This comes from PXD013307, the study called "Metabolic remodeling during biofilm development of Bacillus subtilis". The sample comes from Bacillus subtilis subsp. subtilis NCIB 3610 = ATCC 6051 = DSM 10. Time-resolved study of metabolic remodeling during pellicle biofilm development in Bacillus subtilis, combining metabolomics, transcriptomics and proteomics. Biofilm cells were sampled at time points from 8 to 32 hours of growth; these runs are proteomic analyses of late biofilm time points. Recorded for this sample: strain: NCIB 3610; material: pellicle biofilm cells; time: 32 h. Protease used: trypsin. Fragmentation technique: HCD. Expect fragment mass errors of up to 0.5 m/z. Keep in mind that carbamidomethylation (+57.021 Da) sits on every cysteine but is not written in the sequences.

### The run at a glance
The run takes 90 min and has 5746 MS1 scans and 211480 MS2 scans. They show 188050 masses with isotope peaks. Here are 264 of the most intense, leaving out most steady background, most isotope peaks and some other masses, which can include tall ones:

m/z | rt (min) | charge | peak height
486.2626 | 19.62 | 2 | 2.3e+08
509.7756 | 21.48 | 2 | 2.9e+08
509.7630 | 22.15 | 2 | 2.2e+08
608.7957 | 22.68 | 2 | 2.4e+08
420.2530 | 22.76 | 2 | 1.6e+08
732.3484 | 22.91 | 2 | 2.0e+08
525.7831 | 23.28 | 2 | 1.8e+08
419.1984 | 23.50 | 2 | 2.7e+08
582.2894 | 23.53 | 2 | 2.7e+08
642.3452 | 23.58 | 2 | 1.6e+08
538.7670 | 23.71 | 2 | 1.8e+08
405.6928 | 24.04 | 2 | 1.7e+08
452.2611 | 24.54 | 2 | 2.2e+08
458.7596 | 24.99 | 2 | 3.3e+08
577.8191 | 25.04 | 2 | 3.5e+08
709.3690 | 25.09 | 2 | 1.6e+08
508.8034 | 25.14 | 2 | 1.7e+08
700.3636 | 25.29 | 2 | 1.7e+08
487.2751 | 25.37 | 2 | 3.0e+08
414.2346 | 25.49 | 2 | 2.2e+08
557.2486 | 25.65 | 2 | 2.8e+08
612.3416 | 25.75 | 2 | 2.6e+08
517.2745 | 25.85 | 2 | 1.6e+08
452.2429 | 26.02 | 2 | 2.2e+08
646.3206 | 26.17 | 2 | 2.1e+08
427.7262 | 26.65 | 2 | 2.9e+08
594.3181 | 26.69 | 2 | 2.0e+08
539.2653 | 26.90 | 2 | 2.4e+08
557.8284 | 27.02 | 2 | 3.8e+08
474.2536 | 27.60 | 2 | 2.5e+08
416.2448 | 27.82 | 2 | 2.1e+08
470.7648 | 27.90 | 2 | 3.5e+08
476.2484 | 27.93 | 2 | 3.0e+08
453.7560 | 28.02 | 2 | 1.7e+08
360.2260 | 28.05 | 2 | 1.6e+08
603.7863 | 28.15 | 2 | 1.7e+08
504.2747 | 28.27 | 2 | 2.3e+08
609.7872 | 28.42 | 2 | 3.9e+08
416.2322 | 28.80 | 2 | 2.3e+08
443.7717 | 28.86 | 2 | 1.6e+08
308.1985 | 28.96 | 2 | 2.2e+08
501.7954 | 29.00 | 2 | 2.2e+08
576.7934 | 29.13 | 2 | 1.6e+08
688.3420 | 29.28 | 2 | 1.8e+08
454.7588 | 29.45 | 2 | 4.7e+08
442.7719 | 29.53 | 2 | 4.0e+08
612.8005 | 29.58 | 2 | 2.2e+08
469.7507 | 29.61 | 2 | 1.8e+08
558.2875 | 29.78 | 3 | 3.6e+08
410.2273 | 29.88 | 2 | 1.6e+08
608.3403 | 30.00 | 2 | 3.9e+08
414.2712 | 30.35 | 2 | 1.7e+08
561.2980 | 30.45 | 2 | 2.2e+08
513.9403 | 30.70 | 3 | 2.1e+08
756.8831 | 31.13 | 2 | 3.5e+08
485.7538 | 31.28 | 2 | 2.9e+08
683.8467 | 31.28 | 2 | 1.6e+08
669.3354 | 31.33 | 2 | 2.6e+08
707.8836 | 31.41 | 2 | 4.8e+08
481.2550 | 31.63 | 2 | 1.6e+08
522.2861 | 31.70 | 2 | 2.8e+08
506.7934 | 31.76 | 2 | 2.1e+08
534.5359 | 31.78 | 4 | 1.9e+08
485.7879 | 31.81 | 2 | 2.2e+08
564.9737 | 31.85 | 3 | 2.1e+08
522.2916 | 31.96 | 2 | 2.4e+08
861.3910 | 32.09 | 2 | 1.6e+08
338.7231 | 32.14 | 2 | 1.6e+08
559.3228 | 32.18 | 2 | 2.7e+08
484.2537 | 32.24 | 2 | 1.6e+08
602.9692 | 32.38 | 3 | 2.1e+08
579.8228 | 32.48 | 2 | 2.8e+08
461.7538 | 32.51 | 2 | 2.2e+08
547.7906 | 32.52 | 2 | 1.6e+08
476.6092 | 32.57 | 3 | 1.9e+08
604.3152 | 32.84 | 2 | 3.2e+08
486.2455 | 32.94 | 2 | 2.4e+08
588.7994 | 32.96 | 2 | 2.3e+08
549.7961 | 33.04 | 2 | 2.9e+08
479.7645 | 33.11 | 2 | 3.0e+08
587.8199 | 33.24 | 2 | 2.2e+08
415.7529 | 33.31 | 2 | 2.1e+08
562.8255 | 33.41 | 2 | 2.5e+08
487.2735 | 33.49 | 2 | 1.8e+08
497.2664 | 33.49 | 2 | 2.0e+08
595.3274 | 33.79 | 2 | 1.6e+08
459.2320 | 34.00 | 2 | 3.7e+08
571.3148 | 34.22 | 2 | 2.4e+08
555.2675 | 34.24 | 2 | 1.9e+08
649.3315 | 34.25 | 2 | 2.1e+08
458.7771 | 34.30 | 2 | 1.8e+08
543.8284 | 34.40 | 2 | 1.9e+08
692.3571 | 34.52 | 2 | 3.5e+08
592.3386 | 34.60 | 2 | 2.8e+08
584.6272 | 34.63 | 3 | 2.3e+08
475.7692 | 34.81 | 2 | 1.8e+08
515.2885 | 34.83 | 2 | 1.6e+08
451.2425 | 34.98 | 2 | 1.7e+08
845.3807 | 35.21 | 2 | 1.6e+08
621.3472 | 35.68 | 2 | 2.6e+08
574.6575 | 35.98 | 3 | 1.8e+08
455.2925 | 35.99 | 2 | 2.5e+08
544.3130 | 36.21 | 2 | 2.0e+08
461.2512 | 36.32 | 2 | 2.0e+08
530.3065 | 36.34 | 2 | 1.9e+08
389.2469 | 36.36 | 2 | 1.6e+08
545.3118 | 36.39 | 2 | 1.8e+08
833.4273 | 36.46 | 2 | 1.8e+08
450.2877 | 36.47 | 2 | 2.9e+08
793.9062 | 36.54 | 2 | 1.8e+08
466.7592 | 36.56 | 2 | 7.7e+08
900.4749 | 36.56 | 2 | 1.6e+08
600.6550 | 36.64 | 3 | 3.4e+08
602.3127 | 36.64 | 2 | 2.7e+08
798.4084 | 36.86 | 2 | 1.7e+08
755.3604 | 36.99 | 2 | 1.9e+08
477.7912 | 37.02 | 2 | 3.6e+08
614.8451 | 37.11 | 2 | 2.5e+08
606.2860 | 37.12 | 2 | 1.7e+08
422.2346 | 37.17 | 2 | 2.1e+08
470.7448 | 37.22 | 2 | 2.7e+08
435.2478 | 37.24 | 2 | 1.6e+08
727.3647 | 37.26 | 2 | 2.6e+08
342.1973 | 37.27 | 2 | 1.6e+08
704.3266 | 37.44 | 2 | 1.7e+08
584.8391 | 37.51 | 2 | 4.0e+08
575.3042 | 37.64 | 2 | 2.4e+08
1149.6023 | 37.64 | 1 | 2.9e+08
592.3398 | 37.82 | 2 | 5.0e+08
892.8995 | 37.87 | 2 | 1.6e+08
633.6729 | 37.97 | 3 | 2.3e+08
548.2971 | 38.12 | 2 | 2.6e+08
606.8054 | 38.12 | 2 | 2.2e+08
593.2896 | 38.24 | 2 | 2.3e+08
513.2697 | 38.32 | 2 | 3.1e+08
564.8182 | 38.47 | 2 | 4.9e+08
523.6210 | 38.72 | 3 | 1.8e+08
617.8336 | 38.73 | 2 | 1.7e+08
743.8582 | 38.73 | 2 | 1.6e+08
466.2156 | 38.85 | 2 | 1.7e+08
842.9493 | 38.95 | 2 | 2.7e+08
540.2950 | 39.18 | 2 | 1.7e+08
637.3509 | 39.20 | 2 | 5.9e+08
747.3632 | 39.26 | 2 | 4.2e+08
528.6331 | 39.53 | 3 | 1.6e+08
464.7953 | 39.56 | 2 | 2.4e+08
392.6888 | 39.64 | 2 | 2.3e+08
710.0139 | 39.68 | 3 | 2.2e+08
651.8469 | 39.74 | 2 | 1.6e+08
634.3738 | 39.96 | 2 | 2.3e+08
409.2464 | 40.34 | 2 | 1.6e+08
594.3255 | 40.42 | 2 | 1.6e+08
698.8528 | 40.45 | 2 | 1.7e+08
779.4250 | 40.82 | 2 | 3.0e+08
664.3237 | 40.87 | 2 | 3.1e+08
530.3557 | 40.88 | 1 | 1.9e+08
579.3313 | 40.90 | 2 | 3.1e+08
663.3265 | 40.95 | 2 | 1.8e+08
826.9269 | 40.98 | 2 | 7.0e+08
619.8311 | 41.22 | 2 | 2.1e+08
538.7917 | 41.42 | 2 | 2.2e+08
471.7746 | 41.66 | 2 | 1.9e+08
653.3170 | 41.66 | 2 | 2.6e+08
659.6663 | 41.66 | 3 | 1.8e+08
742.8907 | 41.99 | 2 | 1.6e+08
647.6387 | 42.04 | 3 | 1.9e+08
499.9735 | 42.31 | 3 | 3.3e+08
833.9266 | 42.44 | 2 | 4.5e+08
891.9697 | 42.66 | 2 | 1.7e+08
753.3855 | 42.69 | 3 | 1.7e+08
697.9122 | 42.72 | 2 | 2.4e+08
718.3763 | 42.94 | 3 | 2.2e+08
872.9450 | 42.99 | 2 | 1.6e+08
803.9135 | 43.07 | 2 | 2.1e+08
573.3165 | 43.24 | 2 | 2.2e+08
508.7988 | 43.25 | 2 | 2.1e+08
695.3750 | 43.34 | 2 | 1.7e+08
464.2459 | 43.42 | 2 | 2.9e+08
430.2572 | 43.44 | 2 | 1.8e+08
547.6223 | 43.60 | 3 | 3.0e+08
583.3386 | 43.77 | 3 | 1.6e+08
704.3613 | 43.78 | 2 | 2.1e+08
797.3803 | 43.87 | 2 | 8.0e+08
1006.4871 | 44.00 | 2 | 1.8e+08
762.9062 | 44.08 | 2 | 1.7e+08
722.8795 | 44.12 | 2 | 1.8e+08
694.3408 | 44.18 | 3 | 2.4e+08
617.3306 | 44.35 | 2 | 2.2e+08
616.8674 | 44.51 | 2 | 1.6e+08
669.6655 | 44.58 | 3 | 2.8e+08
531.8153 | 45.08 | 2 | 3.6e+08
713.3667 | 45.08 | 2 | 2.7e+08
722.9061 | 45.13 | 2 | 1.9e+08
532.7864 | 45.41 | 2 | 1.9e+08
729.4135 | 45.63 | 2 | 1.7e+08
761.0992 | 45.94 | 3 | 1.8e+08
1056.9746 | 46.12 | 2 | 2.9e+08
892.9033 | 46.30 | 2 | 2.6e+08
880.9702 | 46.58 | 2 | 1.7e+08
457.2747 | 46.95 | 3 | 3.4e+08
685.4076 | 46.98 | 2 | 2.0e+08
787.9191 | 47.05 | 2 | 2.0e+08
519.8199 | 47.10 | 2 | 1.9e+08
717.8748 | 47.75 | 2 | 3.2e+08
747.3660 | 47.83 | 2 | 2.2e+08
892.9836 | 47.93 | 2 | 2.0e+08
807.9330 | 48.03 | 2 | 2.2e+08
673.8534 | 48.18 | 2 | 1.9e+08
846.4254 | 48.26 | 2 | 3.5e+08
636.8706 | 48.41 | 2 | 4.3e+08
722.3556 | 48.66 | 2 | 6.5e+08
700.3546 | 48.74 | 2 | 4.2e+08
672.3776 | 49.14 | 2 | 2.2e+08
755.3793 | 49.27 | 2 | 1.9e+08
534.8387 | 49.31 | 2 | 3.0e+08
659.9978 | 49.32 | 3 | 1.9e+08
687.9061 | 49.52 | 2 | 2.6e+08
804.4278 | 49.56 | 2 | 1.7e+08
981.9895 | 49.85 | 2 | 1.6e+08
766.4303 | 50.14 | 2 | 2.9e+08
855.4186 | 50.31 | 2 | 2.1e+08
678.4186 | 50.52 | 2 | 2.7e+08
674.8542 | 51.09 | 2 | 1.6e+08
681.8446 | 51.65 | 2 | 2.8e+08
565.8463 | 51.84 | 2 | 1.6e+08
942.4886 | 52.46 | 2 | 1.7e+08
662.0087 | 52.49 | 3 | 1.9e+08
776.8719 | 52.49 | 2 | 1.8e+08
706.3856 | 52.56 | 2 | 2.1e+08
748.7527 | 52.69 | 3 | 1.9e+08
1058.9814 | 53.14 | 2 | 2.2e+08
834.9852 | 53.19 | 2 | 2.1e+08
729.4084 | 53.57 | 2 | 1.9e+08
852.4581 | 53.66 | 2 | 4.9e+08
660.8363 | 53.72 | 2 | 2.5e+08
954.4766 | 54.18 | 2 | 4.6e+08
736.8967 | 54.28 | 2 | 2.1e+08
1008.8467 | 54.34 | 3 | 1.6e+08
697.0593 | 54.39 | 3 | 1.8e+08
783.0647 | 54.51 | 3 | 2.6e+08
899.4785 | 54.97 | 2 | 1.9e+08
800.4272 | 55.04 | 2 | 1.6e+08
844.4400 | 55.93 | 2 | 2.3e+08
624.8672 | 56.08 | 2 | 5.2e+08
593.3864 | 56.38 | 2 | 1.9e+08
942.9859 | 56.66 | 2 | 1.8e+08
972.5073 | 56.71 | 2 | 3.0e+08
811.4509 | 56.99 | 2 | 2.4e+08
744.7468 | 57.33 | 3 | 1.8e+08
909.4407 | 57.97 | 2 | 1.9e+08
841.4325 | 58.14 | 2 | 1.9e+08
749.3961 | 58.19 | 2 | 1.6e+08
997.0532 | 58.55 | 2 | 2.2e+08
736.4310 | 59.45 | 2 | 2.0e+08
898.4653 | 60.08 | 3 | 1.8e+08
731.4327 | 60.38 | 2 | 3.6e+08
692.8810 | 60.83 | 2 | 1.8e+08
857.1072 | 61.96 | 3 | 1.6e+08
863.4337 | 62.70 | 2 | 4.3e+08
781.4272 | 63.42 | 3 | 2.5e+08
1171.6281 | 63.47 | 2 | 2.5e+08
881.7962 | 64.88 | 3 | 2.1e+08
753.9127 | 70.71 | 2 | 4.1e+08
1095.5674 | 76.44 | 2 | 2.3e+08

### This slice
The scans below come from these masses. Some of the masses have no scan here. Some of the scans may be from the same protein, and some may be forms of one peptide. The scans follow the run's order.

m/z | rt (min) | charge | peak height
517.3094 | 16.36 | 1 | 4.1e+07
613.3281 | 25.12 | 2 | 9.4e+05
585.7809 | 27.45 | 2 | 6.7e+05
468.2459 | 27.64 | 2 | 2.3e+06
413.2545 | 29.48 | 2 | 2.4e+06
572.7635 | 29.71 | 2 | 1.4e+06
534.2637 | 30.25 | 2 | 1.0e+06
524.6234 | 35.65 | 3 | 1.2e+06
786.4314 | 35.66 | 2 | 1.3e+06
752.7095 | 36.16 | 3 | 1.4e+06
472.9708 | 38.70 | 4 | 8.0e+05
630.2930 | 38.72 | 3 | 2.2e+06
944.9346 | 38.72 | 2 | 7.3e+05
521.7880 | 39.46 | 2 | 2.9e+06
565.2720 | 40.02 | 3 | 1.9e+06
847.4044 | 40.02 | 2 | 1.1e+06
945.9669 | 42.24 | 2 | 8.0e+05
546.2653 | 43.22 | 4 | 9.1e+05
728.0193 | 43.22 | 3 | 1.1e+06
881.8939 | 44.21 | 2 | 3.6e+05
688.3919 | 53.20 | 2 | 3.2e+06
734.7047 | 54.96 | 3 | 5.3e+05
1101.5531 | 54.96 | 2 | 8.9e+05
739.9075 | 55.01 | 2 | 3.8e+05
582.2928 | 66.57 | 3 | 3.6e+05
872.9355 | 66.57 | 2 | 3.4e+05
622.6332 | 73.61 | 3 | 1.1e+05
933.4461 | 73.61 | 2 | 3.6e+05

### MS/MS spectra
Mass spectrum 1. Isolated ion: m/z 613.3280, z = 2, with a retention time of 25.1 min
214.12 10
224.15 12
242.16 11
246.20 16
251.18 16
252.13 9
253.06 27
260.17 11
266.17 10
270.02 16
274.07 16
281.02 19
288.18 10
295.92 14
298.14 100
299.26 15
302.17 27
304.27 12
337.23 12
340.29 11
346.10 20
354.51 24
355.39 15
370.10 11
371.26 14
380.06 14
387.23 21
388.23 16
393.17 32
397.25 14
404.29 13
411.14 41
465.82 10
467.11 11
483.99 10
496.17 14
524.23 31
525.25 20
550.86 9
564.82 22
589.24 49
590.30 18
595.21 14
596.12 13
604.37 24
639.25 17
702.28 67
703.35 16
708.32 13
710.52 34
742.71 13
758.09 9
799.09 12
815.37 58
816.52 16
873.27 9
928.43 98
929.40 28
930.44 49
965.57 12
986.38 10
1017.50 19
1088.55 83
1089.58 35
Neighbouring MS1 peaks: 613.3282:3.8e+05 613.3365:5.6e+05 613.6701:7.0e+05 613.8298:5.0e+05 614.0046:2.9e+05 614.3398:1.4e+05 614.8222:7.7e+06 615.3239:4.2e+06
Matched peaks: a2 = 270.02 | b2 = 298.14 | b3-H2O = 393.17 | y3 = 404.29 | b3 = 411.14 | a4 = 496.17 | b4 = 524.23 | y5 = 589.24 | y5 iso1 = 590.30 | precursor-H2O 2+ = 604.37 | y6 = 702.28 | y6 iso1 = 703.35 | y7 = 815.37 | y7 iso1 = 816.52 | y8 = 928.43 | y8 iso1 = 929.40 | y9 = 1088.55 | y9 iso1 = 1089.58
Proposed peptide: HCLILGQTQR, probability 99%
Protein: ESX secretion system protein YukB (yukB, C0SPA7)

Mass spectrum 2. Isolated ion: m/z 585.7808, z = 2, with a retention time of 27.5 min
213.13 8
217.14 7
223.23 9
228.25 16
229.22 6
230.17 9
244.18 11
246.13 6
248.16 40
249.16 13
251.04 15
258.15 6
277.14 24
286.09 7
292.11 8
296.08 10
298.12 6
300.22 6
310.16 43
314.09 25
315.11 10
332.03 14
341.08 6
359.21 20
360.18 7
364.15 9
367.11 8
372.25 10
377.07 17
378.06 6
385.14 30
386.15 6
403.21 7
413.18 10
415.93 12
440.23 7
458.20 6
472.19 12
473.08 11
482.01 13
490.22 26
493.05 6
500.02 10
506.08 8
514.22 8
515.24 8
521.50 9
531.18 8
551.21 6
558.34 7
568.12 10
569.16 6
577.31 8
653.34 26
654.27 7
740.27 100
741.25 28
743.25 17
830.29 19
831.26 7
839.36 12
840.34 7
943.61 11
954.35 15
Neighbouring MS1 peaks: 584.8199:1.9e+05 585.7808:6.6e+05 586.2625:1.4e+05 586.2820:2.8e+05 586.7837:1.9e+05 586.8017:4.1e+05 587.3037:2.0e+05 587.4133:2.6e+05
Matched peaks: b2 = 217.14 | y2 = 248.16 | b3-H2O = 314.09 | b3 = 332.03 | y3 = 377.07 | a4 = 403.21 | b4-H2O = 413.18 | y4-H2O = 472.19 | y4 = 490.22 | y5 = 653.34 | y5 iso1 = 654.27 | y6 = 740.27 | y6 iso1 = 741.25 | y7 = 839.36 | y7 iso1 = 840.34 | y8 = 954.35
Proposed peptide: ESDVSYLETK, probability 99%
Protein: ESX secretion system protein YukB (yukB, C0SPA7)

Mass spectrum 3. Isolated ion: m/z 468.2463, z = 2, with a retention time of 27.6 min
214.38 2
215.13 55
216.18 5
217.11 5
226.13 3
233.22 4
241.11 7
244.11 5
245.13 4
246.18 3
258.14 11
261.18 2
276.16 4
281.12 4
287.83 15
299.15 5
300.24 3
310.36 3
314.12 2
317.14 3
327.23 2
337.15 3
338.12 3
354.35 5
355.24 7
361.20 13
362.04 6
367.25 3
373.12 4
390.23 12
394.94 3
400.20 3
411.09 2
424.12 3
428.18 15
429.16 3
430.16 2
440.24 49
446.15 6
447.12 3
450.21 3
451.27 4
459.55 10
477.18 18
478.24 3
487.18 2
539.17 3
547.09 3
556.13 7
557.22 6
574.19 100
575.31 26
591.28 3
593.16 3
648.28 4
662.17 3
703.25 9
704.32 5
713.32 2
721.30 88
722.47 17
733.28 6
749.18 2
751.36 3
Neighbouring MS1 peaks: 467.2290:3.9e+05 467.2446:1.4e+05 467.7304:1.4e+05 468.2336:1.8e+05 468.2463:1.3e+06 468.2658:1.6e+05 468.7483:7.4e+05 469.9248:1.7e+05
Matched peaks: b2 = 215.13 | y2-H2O = 258.14 | y2 = 276.16 | y5 2+ = 287.83 | y6 2+ = 361.20 | y3-NH3 = 373.12 | y3 = 390.23 | y4 = 477.18 | y4 iso1 = 478.24 | y5 = 574.19 | y5 iso1 = 575.31 | y6-H2O = 703.25 | y6 = 721.30 | y6 iso1 = 722.47
Proposed peptide: TLFPSNEK, probability 99%
Protein: ESX secretion system protein YukB (yukB, C0SPA7)

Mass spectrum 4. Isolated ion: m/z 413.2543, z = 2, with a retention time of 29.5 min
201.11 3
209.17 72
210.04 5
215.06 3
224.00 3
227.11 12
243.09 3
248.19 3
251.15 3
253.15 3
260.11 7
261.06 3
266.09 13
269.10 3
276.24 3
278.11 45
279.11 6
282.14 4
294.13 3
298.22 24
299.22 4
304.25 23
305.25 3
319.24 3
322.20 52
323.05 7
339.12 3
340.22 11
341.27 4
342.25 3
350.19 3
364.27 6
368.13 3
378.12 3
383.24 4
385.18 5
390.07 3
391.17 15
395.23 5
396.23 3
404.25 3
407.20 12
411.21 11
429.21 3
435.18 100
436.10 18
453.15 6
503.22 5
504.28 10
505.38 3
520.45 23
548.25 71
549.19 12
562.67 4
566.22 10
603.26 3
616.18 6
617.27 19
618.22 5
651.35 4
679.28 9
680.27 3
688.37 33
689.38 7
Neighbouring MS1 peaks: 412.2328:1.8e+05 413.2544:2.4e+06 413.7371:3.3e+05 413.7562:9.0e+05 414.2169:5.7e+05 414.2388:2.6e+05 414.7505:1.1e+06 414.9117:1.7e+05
Matched peaks: b2 = 209.17 | y2-H2O = 260.11 | y2 = 278.11 | a3 = 294.13 | b3-H2O = 304.25 | b3 = 322.20 | b6 2+ = 340.22 | y3 = 391.17 | a4 = 407.20 | b4 = 435.18 | b4 iso1 = 436.10 | y4 = 504.28 | y4 iso1 = 505.38 | b5 = 548.25 | b5 iso1 = 549.19 | y5 = 617.27 | y5 iso1 = 618.22 | b6 = 679.28 | b6 iso1 = 680.27 | y6 = 688.37 | y6 iso1 = 689.38
Proposed peptide: HAILLMK, probability 99%
Protein: ESX secretion system protein YukB (yukB, C0SPA7)

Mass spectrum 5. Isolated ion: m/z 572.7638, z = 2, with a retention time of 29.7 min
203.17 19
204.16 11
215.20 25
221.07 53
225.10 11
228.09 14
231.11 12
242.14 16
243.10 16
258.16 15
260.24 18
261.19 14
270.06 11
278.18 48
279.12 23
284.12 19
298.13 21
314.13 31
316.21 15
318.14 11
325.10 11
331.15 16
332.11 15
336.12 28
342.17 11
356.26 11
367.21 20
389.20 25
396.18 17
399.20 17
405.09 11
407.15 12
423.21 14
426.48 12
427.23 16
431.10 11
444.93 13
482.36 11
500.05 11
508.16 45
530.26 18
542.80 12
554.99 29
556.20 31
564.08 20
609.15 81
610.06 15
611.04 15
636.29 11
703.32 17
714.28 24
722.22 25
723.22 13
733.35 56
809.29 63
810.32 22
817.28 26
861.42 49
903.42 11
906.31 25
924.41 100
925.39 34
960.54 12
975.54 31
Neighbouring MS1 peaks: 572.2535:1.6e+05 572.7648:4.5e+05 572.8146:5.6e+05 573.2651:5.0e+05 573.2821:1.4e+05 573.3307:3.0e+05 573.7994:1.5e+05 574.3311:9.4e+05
Matched peaks: b2-H2O = 203.17 | b2 = 221.07 | y2 = 278.18 | b3-H2O = 318.14 | b3 = 336.12 | y3 = 407.15 | b4 = 423.21 | y4 = 508.16 | y5 = 609.15 | y5 iso1 = 610.06 | y6 = 722.22 | y6 iso1 = 723.22 | y7 = 809.29 | y7 iso1 = 810.32 | y8 = 924.41 | y8 iso1 = 925.39
Proposed peptide: GYDSLTTEMK, probability 99%
Protein: ESX secretion system protein YukB (yukB, C0SPA7)

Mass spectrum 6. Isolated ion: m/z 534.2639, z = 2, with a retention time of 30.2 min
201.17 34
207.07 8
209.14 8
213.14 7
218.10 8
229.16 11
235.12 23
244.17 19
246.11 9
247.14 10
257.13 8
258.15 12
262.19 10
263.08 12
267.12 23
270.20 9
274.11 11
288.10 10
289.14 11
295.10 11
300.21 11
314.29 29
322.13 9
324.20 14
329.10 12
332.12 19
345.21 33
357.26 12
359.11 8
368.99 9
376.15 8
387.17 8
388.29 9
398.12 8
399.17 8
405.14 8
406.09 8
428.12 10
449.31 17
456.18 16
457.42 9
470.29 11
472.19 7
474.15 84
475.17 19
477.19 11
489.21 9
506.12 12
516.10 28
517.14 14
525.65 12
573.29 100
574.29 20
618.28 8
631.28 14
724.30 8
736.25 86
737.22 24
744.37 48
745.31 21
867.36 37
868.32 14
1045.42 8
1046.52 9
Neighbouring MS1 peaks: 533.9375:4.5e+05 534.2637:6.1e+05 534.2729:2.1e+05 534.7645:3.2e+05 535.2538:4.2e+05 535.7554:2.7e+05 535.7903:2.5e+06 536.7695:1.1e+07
Matched peaks: b2 = 201.17 | y2-NH3 = 257.13 | y2 = 274.11 | b3 = 332.12 | y3 = 345.21 | y4-H2O = 456.18 | y4 = 474.15 | y4 iso1 = 475.17 | b4-H2O = 477.19 | y5 = 573.29 | y5 iso1 = 574.29 | y6 = 736.25 | y6 iso1 = 737.22 | y7 = 867.36 | y7 iso1 = 868.32
Proposed peptide: EAMYVEAVR, probability 99%
Protein: ESX secretion system protein YukB (yukB, C0SPA7)

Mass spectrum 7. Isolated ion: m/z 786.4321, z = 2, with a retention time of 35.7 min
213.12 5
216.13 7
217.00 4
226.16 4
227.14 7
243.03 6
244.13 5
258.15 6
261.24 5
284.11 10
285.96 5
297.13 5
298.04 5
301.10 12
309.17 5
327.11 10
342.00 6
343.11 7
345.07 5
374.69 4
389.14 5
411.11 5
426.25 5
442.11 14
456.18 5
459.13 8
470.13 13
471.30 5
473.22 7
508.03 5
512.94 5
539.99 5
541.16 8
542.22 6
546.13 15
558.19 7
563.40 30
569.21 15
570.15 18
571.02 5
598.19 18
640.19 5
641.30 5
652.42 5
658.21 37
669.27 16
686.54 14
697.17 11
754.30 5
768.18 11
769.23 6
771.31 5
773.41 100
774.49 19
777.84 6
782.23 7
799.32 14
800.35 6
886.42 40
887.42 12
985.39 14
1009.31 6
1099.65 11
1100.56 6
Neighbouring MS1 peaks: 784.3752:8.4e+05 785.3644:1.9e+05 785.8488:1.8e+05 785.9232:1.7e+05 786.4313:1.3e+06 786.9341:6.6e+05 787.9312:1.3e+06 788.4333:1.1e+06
Matched peaks: b2 = 216.13 | b3-H2O = 327.11 | b3 = 345.07 | b4-NH3 = 456.18 | b4 = 473.22 | y4-NH3 = 546.13 | y4 = 563.40 | b5-H2O = 569.21 | b5-NH3 = 570.15 | b5-NH3 iso1 = 571.02 | y5-H2O = 658.21 | b6-NH3 = 669.27 | b6 = 686.54 | y6 = 773.41 | y6 iso1 = 774.49 | b7 = 799.32 | b7 iso1 = 800.35 | y7 = 886.42 | y7 iso1 = 887.42 | y8 = 985.39 | y9 = 1099.65 | y9 iso1 = 1100.56
Proposed peptide: KSEQNVIPLPYQR, probability 99%
Protein: ESX secretion system protein YukB (yukB, C0SPA7)

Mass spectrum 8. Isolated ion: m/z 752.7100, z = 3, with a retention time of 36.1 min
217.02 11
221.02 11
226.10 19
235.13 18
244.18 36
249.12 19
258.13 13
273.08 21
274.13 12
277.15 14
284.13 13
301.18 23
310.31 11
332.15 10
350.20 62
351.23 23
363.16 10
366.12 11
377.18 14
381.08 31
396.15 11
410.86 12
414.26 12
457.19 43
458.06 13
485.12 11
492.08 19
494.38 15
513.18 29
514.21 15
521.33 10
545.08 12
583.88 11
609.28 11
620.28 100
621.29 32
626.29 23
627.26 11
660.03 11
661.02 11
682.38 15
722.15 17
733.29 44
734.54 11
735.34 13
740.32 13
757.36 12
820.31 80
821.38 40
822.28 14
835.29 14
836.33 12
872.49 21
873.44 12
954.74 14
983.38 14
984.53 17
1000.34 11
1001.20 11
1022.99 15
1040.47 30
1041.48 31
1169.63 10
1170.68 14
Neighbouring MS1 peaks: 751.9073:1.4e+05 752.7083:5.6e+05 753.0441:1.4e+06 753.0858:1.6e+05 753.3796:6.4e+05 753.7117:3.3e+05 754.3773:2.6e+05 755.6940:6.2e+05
Matched peaks: y2-H2O = 226.10 | y2 = 244.18 | b3-H2O = 332.15 | b3 = 350.20 | y7 2+ = 410.86 | y4 = 457.19 | y4 iso1 = 458.06 | b4 = 513.18 | y5 = 620.28 | y5 iso1 = 621.29 | b5 = 626.29 | b5 iso1 = 627.26 | y6 = 733.29 | b6 = 757.36 | y7 = 820.31 | y7 iso1 = 821.38 | y15 2+ or b7 = 872.49 | y8 or b8-NH3 = 983.38 | b8 = 1000.34 | y9 = 1040.47 | y10 = 1169.63
Proposed peptide: IVHYLMDQSEGYSIYGRPK, probability 99%
Protein: ESX secretion system protein YukB (yukB, C0SPA7)

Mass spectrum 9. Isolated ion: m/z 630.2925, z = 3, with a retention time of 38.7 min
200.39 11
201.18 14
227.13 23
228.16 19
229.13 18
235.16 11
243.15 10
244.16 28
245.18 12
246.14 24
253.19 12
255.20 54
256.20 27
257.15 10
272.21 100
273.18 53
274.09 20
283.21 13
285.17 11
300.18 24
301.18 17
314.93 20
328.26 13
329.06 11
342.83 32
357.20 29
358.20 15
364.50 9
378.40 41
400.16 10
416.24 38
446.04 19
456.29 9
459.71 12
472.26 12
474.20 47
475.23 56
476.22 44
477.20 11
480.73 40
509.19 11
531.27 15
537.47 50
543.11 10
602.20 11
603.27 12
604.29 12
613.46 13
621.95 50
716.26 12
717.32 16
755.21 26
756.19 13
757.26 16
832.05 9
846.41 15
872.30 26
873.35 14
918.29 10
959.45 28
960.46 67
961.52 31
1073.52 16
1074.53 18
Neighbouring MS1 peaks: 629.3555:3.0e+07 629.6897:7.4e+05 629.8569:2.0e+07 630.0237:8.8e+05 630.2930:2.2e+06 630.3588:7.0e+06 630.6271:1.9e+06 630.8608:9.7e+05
Matched peaks: b2 = 253.19 | y2-H2O = 285.17 | b5 2+ = 342.83 | b6 2+ or b9 3+ = 378.40 | b3 = 400.16 | y3 = 416.24 | b7 2+ = 459.71 | b8 2+ or a4 = 509.19 | y4 = 531.27 | y10 2+ = 603.27 | b6 = 755.21 | b6 iso1 = 756.19 | y6 = 757.26 | y7 = 872.30 | y7 iso1 = 873.35 | b7 = 918.29
Proposed peptide: DHFHFAYVDEPDLQR, probability 99%
Protein: ESX secretion system protein YukB (yukB, C0SPA7)

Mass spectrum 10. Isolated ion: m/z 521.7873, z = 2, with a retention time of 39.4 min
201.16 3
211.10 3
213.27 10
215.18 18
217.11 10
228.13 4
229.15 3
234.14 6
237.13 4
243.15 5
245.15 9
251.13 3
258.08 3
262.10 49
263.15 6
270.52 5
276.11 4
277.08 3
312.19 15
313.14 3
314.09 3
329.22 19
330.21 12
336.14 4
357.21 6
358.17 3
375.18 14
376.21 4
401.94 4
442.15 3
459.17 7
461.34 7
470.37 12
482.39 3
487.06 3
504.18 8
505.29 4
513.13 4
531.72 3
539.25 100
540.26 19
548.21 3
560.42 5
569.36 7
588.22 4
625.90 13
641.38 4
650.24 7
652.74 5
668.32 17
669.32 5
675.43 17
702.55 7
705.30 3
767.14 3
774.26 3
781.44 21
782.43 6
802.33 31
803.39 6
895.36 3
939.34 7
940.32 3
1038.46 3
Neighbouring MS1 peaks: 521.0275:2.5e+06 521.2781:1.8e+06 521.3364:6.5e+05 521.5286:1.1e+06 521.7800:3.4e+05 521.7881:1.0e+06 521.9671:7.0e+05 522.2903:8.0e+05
Matched peaks: y2-NH3 = 215.18 | a2 = 234.14 | b2-NH3 = 245.15 | b2 = 262.10 | y3-NH3 = 312.19 | y3 = 329.22 | b3-H2O = 357.21 | b3 = 375.18 | b3 iso1 = 376.21 | b4 = 504.18 | y5 = 539.25 | y5 iso1 = 540.26 | y6-H2O = 650.24 | y6 = 668.32 | y6 iso1 = 669.32 | y7 = 781.44 | y7 iso1 = 782.43
Proposed peptide: FNLEPIPGR, probability 99%
Protein: ESX secretion system protein YukB (yukB, C0SPA7)

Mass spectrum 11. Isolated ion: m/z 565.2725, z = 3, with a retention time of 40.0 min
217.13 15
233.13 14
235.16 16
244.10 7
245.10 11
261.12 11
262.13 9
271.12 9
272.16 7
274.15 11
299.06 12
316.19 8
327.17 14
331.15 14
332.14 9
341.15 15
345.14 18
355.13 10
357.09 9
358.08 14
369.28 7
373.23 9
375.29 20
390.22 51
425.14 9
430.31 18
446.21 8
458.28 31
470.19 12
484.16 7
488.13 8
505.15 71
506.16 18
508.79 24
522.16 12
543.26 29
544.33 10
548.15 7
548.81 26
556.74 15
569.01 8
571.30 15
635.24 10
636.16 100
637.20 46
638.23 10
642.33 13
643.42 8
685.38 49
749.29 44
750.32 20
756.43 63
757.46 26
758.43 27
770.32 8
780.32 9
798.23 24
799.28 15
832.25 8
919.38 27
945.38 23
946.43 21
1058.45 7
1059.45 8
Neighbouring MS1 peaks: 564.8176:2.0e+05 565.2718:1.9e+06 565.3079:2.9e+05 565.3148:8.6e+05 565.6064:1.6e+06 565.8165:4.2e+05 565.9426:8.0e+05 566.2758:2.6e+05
Matched peaks: y2-H2O = 244.10 | y2-NH3 = 245.10 | y2 = 262.13 | y6 2+ = 375.29 | y3 = 390.22 | y4-NH3 = 488.13 | y4 = 505.15 | y4 iso1 = 506.16 | b6 = 635.24 | y5 = 636.16 | y5 iso1 = 637.20 | y6 = 749.29 | y6 iso1 = 750.32 | b7-H2O = 780.32 | b7 = 798.23 | b7 iso1 = 799.28 | b8 = 945.38 | b9 = 1058.45 | y8 = 1059.45
Proposed peptide: LPHTADYFLMDQSR, probability 99%
Protein: ESX secretion system protein YukB (yukB, C0SPA7)

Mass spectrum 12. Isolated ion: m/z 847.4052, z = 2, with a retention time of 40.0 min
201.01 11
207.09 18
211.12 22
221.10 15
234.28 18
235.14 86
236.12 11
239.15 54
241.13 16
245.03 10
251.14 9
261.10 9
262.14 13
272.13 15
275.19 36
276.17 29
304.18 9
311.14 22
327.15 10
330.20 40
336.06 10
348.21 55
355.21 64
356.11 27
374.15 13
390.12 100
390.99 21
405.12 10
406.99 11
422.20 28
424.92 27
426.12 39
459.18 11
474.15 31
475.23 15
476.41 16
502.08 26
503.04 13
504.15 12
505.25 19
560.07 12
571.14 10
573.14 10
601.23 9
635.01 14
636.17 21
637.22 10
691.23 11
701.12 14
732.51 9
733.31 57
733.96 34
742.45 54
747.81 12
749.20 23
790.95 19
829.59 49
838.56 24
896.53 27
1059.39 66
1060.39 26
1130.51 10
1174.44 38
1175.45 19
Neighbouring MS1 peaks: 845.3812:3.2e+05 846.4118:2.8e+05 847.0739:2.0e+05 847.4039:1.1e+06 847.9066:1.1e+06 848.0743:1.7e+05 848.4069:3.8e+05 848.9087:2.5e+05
Same neutral mass as scan 11, at another charge and at about the same time. Shared peaks include scan 11's y2, y3, y4, y5, y6 and y8.
Matched peaks: b2 = 211.12 | y2-NH3 = 245.03 | y2 = 262.14 | b3-H2O = 330.20 | b3 = 348.21 | y3 = 390.12 | y3 iso1 = 390.99 | y4 = 505.25 | y5 = 636.17 | y5 iso1 = 637.22 | y12 2+ = 742.45 | y6 = 749.20 | y13 2+ = 790.95 | precursor-H2O 2+ = 838.56 | y8 = 1059.39 | y8 iso1 = 1060.39 | y9 = 1174.44 | y9 iso1 = 1175.45
Proposed peptide: LPHTADYFLMDQSR, probability 99%
Protein: ESX secretion system protein YukB (yukB, C0SPA7)

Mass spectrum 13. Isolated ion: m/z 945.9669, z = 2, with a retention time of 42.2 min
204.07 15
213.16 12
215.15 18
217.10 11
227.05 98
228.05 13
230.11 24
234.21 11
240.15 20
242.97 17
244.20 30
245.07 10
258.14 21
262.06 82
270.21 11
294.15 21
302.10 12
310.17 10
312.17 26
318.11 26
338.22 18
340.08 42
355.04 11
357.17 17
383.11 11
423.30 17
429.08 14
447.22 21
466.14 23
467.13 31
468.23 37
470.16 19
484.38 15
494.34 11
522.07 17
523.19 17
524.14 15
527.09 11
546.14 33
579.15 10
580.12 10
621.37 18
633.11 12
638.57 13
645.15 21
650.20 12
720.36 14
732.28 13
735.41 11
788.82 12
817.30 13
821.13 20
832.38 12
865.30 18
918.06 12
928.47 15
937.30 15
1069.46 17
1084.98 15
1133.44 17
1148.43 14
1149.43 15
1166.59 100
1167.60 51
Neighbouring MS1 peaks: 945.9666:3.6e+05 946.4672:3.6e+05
Matched peaks: y2 = 204.07 | a2 = 230.11 | b2-H2O = 240.15 | b2 = 258.14 | y3 = 318.11 | b3-NH3 = 338.22 | b3 = 355.04 | y4-H2O = 429.08 | y4 = 447.22 | b4-H2O = 466.14 | b4-NH3 = 467.13 | y5 = 546.14 | b5-H2O = 579.15 | y6 = 645.15 | y8 = 865.30 | y10 = 1069.46 | y11 = 1166.59 | y11 iso1 = 1167.60
Proposed peptide: QEPEIQPGFGYVVENGK, probability 99%
Protein: ESX secretion system protein YukB (yukB, C0SPA7)

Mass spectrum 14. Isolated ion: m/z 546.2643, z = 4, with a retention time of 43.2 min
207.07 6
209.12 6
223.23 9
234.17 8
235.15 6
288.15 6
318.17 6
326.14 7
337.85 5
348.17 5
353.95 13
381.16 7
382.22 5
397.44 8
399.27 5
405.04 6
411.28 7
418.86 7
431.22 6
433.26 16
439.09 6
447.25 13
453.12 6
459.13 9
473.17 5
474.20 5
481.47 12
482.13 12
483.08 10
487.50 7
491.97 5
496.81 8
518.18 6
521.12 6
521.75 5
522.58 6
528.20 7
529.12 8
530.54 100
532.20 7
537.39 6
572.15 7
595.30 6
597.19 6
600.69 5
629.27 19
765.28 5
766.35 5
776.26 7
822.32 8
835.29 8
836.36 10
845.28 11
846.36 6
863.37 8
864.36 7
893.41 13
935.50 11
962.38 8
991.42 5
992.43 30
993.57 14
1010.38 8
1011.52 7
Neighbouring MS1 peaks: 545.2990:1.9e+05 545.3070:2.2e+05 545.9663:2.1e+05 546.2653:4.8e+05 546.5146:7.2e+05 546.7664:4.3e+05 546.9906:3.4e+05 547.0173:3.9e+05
Matched peaks: y2 = 234.17 | y10 3+ = 353.95 | y3 = 381.16 | b4 = 459.13 | y9 2+ = 482.13 | b9-H2O 2+ = 496.81 | y10 2+ = 530.54 | b5 = 572.15 | y5 = 597.19 | b6 = 629.27 | b7 = 776.26 | b8-H2O = 845.28 | b8-H2O iso1 = 846.36 | b8 = 863.37 | y9 = 962.38 | b9-H2O = 992.43 | b9-H2O iso1 = 993.57 | b9 = 1010.38
Proposed peptide: SYAHLGFSFIPGGNHSEFSK, probability 99%
Protein: ESX secretion system protein YukB (yukB, C0SPA7)

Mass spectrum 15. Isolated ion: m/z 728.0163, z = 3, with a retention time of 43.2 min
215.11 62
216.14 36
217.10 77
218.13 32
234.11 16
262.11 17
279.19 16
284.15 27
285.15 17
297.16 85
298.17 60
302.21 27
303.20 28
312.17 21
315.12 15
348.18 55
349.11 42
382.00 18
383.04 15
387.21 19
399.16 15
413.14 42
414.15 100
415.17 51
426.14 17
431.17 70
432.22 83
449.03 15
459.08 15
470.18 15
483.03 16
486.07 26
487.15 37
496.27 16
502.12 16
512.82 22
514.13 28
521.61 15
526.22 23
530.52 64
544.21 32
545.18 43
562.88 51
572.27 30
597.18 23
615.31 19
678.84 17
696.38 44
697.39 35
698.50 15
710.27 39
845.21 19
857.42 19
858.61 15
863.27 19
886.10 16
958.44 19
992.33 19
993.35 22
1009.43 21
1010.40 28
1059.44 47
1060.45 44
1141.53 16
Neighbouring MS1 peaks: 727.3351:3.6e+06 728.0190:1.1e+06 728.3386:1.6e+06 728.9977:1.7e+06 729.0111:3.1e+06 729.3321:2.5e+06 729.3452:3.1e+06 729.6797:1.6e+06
The same neutral mass as scan 14, at another charge and at about the same time. The peaks in common include that scan's b4, b5, b8, b9, y2, y5 and y10 2+.
Matched peaks: y2 = 234.11 | b6 2+ = 315.12 | b8 2+ = 432.22 | b4 = 459.08 | y10 2+ = 530.52 | b5 = 572.27 | y5 = 597.18 | b8 = 863.27 | b19-H2O 2+ = 1009.43 | b9 = 1010.40 | y10 = 1059.44
Proposed peptide: SYAHLGFSFIPGGNHSEFSK, probability 90%
Protein: ESX secretion system protein YukB (yukB, C0SPA7)

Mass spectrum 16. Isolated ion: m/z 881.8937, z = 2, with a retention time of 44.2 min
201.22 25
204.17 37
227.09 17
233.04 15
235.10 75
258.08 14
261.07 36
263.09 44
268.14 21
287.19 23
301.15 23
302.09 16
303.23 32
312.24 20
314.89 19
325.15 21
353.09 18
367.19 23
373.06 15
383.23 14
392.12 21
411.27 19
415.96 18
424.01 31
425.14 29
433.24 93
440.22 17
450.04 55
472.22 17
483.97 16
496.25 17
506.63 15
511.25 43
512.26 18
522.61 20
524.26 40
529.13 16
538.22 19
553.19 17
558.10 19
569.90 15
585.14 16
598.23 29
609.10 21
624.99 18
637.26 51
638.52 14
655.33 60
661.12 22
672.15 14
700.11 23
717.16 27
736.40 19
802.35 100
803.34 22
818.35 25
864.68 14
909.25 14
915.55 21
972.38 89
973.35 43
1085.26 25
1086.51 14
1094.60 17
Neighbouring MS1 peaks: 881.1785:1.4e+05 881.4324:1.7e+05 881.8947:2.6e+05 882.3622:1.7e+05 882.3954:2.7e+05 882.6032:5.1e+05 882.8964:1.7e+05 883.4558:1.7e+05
Matched peaks: y2 = 204.17 | a2 = 235.10 | b2 = 263.09 | y3 = 367.19 | b3 = 392.12 | y4 = 424.01 | y5 = 511.25 | y5 iso1 = 512.26 | y6 = 598.23 | y7-H2O = 637.26 | y7 = 655.33 | b6-NH3 = 661.12 | y8 = 802.35 | y8 iso1 = 803.34 | y9 = 915.55 | y10 = 972.38 | y10 iso1 = 973.35
Proposed peptide: MMEDGNIGIFGSSGYGK, probability 99%
Protein: ESX secretion system protein YukB (yukB, C0SPA7)

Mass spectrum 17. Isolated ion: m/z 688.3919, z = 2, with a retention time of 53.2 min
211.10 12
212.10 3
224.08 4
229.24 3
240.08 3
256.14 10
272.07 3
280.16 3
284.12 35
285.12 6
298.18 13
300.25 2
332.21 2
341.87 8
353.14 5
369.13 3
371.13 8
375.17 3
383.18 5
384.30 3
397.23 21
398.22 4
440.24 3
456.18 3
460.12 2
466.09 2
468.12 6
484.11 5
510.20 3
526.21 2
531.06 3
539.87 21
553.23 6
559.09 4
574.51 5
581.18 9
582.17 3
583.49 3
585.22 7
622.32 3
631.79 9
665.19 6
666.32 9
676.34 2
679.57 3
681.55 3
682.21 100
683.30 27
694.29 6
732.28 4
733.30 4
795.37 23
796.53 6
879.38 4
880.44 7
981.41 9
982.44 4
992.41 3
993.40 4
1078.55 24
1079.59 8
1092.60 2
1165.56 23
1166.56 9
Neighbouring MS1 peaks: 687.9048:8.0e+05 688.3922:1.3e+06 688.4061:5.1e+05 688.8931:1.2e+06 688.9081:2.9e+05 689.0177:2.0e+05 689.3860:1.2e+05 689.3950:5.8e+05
Matched peaks: b2 = 211.10 | b3-H2O = 280.16 | b3 = 298.18 | y6 2+ = 341.87 | y3 = 375.17 | y9 2+ = 539.87 | a5 = 553.23 | b5 = 581.18 | b5 iso1 = 582.17 | y5 = 585.22 | y11 2+ = 631.79 | y6-NH3 = 665.19 | a6 = 666.32 | b6-H2O = 676.34 | y6 = 682.21 | y6 iso1 = 683.30 | b6 = 694.29 | y7 = 795.37 | y7 iso1 = 796.53 | y8 = 981.41 | y8 iso1 = 982.44 | y9 = 1078.55 | y9 iso1 = 1079.59 | y10 = 1165.56 | y10 iso1 = 1166.56
Proposed peptide: LPSPWLPPLAER, probability 99%
Protein: ESX secretion system protein YukB (yukB, C0SPA7)

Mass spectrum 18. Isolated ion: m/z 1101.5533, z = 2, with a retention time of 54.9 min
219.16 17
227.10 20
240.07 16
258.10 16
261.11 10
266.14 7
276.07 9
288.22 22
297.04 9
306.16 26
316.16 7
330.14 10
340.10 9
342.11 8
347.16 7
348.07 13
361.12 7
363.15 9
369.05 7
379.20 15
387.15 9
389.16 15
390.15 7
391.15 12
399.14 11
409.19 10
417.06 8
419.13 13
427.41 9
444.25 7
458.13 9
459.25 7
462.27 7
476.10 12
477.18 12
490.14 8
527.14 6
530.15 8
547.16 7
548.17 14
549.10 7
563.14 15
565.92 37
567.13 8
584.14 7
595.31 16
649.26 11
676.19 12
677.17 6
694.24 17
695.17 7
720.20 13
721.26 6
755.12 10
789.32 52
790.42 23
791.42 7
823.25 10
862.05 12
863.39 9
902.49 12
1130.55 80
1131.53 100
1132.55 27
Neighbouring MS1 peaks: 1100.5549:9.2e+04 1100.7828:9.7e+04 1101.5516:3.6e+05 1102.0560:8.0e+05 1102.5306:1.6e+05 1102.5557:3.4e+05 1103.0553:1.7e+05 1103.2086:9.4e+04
Matched peaks: b2 = 219.16 | y2-H2O = 258.10 | y2 = 276.07 | b3-H2O = 288.22 | b3 = 306.16 | y3 = 363.15 | a4 = 409.19 | b4-H2O = 419.13 | y4 = 476.10 | b5-H2O = 548.17 | b5-H2O iso1 = 549.10 | y5 = 563.14 | y10 2+ = 565.92 | b6-H2O = 676.19 | b6 = 694.24 | b6 iso1 = 695.17 | y14 2+ = 755.12 | y7 = 789.32 | y7 iso1 = 790.42 | y8 = 902.49 | y10 = 1130.55
Proposed peptide: FASMEQPAPIPMLPESLSTR, probability 99%
Protein: ESX secretion system protein YukB (yukB, C0SPA7)

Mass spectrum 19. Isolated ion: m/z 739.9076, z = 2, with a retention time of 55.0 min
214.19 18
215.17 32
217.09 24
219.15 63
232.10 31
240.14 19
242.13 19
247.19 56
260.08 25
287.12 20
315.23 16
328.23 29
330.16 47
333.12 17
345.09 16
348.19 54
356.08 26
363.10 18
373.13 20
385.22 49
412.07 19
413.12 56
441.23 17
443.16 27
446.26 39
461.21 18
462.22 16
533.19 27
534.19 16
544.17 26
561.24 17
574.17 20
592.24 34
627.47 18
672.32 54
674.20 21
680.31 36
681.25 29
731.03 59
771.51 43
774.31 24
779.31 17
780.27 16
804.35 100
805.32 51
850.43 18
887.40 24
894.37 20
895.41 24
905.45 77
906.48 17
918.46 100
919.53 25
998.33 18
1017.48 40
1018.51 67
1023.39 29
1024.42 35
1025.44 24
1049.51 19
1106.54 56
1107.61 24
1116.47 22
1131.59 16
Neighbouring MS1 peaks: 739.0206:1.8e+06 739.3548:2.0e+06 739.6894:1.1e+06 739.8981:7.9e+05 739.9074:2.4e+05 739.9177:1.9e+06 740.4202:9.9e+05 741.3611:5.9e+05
Matched peaks: b2-H2O = 217.09 | b3-H2O = 345.09 | b3 = 363.10 | y4 = 446.26 | a5 = 533.19 | b5-NH3 or y5-NH3 = 544.17 | y5 or b5 = 561.24 | y6 or b6 = 674.20 | precursor-H2O 2+ = 731.03 | y7 or b7 = 805.32 | y8 = 918.46 | y8 iso1 = 919.53 | y9 = 1017.48 | y10 = 1116.47
Proposed peptide: FSQVVLMIDGITR, probability 99%
Protein: ESX secretion system protein YukB (yukB, C0SPA7)

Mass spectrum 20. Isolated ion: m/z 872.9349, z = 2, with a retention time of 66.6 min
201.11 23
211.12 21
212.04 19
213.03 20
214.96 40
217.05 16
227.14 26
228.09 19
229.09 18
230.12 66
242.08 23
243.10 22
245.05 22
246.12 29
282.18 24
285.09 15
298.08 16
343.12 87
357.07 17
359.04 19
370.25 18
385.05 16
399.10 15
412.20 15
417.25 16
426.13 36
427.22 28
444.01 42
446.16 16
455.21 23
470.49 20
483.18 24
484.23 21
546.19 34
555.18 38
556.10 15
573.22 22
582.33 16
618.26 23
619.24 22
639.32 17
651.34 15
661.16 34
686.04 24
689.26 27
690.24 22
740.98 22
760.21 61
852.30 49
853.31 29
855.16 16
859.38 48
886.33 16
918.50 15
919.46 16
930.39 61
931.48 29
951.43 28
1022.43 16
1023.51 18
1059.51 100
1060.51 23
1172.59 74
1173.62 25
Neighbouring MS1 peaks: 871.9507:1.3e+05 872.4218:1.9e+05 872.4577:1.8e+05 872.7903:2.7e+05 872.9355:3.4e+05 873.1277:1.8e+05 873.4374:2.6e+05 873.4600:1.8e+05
Matched peaks: b2 = 214.96 | b3 = 343.12 | y3-H2O = 399.10 | y3 = 417.25 | b4-H2O = 426.13 | b4 = 444.01 | y4 = 546.19 | b5-H2O = 555.18 | b5 = 573.22 | y11 2+ = 651.34 | y5 = 661.16 | b6 = 686.04 | y6 = 760.21 | y7 = 859.38 | b8 = 886.33 | y8 = 930.39 | y8 iso1 = 931.48 | y9 = 1059.51 | y9 iso1 = 1060.51 | y10 = 1172.59 | y10 iso1 = 1173.62
Proposed peptide: DVQTEIEAVVDEIER, probability 99%
Protein: ESX secretion system protein YukB (yukB, C0SPA7)

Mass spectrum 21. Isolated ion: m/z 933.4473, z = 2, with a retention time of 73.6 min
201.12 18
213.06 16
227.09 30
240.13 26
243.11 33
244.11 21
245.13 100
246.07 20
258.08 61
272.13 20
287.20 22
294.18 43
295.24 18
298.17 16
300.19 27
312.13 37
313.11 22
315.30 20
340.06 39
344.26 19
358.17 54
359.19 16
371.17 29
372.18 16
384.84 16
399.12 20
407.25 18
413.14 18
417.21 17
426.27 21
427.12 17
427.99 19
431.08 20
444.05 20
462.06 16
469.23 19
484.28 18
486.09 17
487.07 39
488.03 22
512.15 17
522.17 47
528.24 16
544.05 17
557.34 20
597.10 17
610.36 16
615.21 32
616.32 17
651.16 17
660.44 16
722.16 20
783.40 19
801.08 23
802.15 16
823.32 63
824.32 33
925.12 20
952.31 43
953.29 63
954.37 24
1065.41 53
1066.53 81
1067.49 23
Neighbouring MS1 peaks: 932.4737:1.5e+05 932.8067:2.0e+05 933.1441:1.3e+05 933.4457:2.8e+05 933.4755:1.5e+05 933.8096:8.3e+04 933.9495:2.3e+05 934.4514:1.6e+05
Matched peaks: b2-H2O = 227.09 | b2 = 245.13 | y2 = 294.18 | b3-H2O = 340.06 | b3 = 358.17 | b3 iso1 = 359.19 | y3 = 407.25 | b4-H2O = 469.23 | b4 = 487.07 | y4 = 522.17 | b5-H2O = 597.10 | b5 = 615.21 | b5 iso1 = 616.32 | y5 = 651.16 | y6 = 722.16 | b6 = 801.08 | y7 = 823.32 | y7 iso1 = 824.32 | y8 = 952.31 | y9 = 1065.41
Proposed peptide: EDIEQWIETAEDIFK, probability 99%
Protein: ESX secretion system protein YukB (yukB, C0SPA7)

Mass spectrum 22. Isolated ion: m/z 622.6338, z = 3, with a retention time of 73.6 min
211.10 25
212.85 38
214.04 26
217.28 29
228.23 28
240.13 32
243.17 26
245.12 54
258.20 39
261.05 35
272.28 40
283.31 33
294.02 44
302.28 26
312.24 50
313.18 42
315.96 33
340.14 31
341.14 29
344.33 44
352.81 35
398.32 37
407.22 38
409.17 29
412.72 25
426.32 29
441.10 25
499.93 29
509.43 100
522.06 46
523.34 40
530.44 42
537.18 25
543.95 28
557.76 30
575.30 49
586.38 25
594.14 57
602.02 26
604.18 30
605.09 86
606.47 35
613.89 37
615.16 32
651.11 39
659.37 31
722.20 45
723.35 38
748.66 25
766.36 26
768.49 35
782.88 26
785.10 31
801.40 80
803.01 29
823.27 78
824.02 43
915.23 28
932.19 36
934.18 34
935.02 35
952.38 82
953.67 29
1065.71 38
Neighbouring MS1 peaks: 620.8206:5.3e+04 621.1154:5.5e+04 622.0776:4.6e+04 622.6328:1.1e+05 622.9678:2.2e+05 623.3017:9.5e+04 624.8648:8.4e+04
The same neutral mass as scan 21, at another charge and at about the same time. Recurring here: scan 21's b5, b6, y2, y3, y5, y6, y7 and y8.
Matched peaks: b2 = 245.12 | y2 = 294.02 | y3 = 407.22 | y4 or b8 2+ = 522.06 | b5 = 615.16 | y5 = 651.11 | y6 = 722.20 | b6 = 801.40 | y7 = 823.27 | y8 = 952.38
Proposed peptide: EDIEQWIETAEDIFK, probability 99%
Protein: ESX secretion system protein YukB (yukB, C0SPA7)

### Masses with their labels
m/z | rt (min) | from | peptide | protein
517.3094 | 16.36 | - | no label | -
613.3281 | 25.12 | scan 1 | HCLILGQTQR | yukB
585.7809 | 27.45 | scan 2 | ESDVSYLETK | yukB
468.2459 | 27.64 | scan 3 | TLFPSNEK | yukB
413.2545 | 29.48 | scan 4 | HAILLMK | yukB
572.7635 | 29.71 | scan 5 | GYDSLTTEMK | yukB
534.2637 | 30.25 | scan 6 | EAMYVEAVR | yukB
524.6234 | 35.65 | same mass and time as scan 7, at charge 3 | KSEQNVIPLPYQR | yukB
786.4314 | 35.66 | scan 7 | KSEQNVIPLPYQR | yukB
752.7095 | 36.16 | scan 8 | IVHYLMDQSEGYSIYGRPK | yukB
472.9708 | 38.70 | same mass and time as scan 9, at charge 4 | DHFHFAYVDEPDLQR | yukB
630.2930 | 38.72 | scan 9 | DHFHFAYVDEPDLQR | yukB
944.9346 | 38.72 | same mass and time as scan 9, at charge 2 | DHFHFAYVDEPDLQR | yukB
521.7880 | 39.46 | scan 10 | FNLEPIPGR | yukB
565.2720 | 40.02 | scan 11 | LPHTADYFLMDQSR | yukB
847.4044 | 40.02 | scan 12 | LPHTADYFLMDQSR | yukB
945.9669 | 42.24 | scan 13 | QEPEIQPGFGYVVENGK | yukB
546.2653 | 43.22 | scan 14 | SYAHLGFSFIPGGNHSEFSK | yukB
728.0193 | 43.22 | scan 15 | SYAHLGFSFIPGGNHSEFSK | yukB
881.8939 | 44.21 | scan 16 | MMEDGNIGIFGSSGYGK | yukB
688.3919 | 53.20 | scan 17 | LPSPWLPPLAER | yukB
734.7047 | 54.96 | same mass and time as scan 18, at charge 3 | FASMEQPAPIPMLPESLSTR | yukB
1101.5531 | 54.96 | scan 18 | FASMEQPAPIPMLPESLSTR | yukB
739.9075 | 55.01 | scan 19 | FSQVVLMIDGITR | yukB
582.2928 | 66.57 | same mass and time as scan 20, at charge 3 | DVQTEIEAVVDEIER | yukB
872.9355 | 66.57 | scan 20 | DVQTEIEAVVDEIER | yukB
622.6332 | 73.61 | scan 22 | EDIEQWIETAEDIFK | yukB
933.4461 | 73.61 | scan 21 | EDIEQWIETAEDIFK | yukB

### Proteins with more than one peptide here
- Scans 1, 2, 3, 4, 5, 6, 7, 8, 9, 10, 11, 12, 13, 14, 15, 16, 17, 18, 19, 20, 21 and 22: 19 peptides of ESX secretion system protein YukB (yukB, C0SPA7). These scans cover residues 931-945, 955-966, 970-992, 1000-1016, 1054-1067, 1166-1193, 1233-1252, 1288-1297, 1334-1358, 1361-1369, 1378-1390, 1409-1438 and 1442-1478 of its 1495 residues.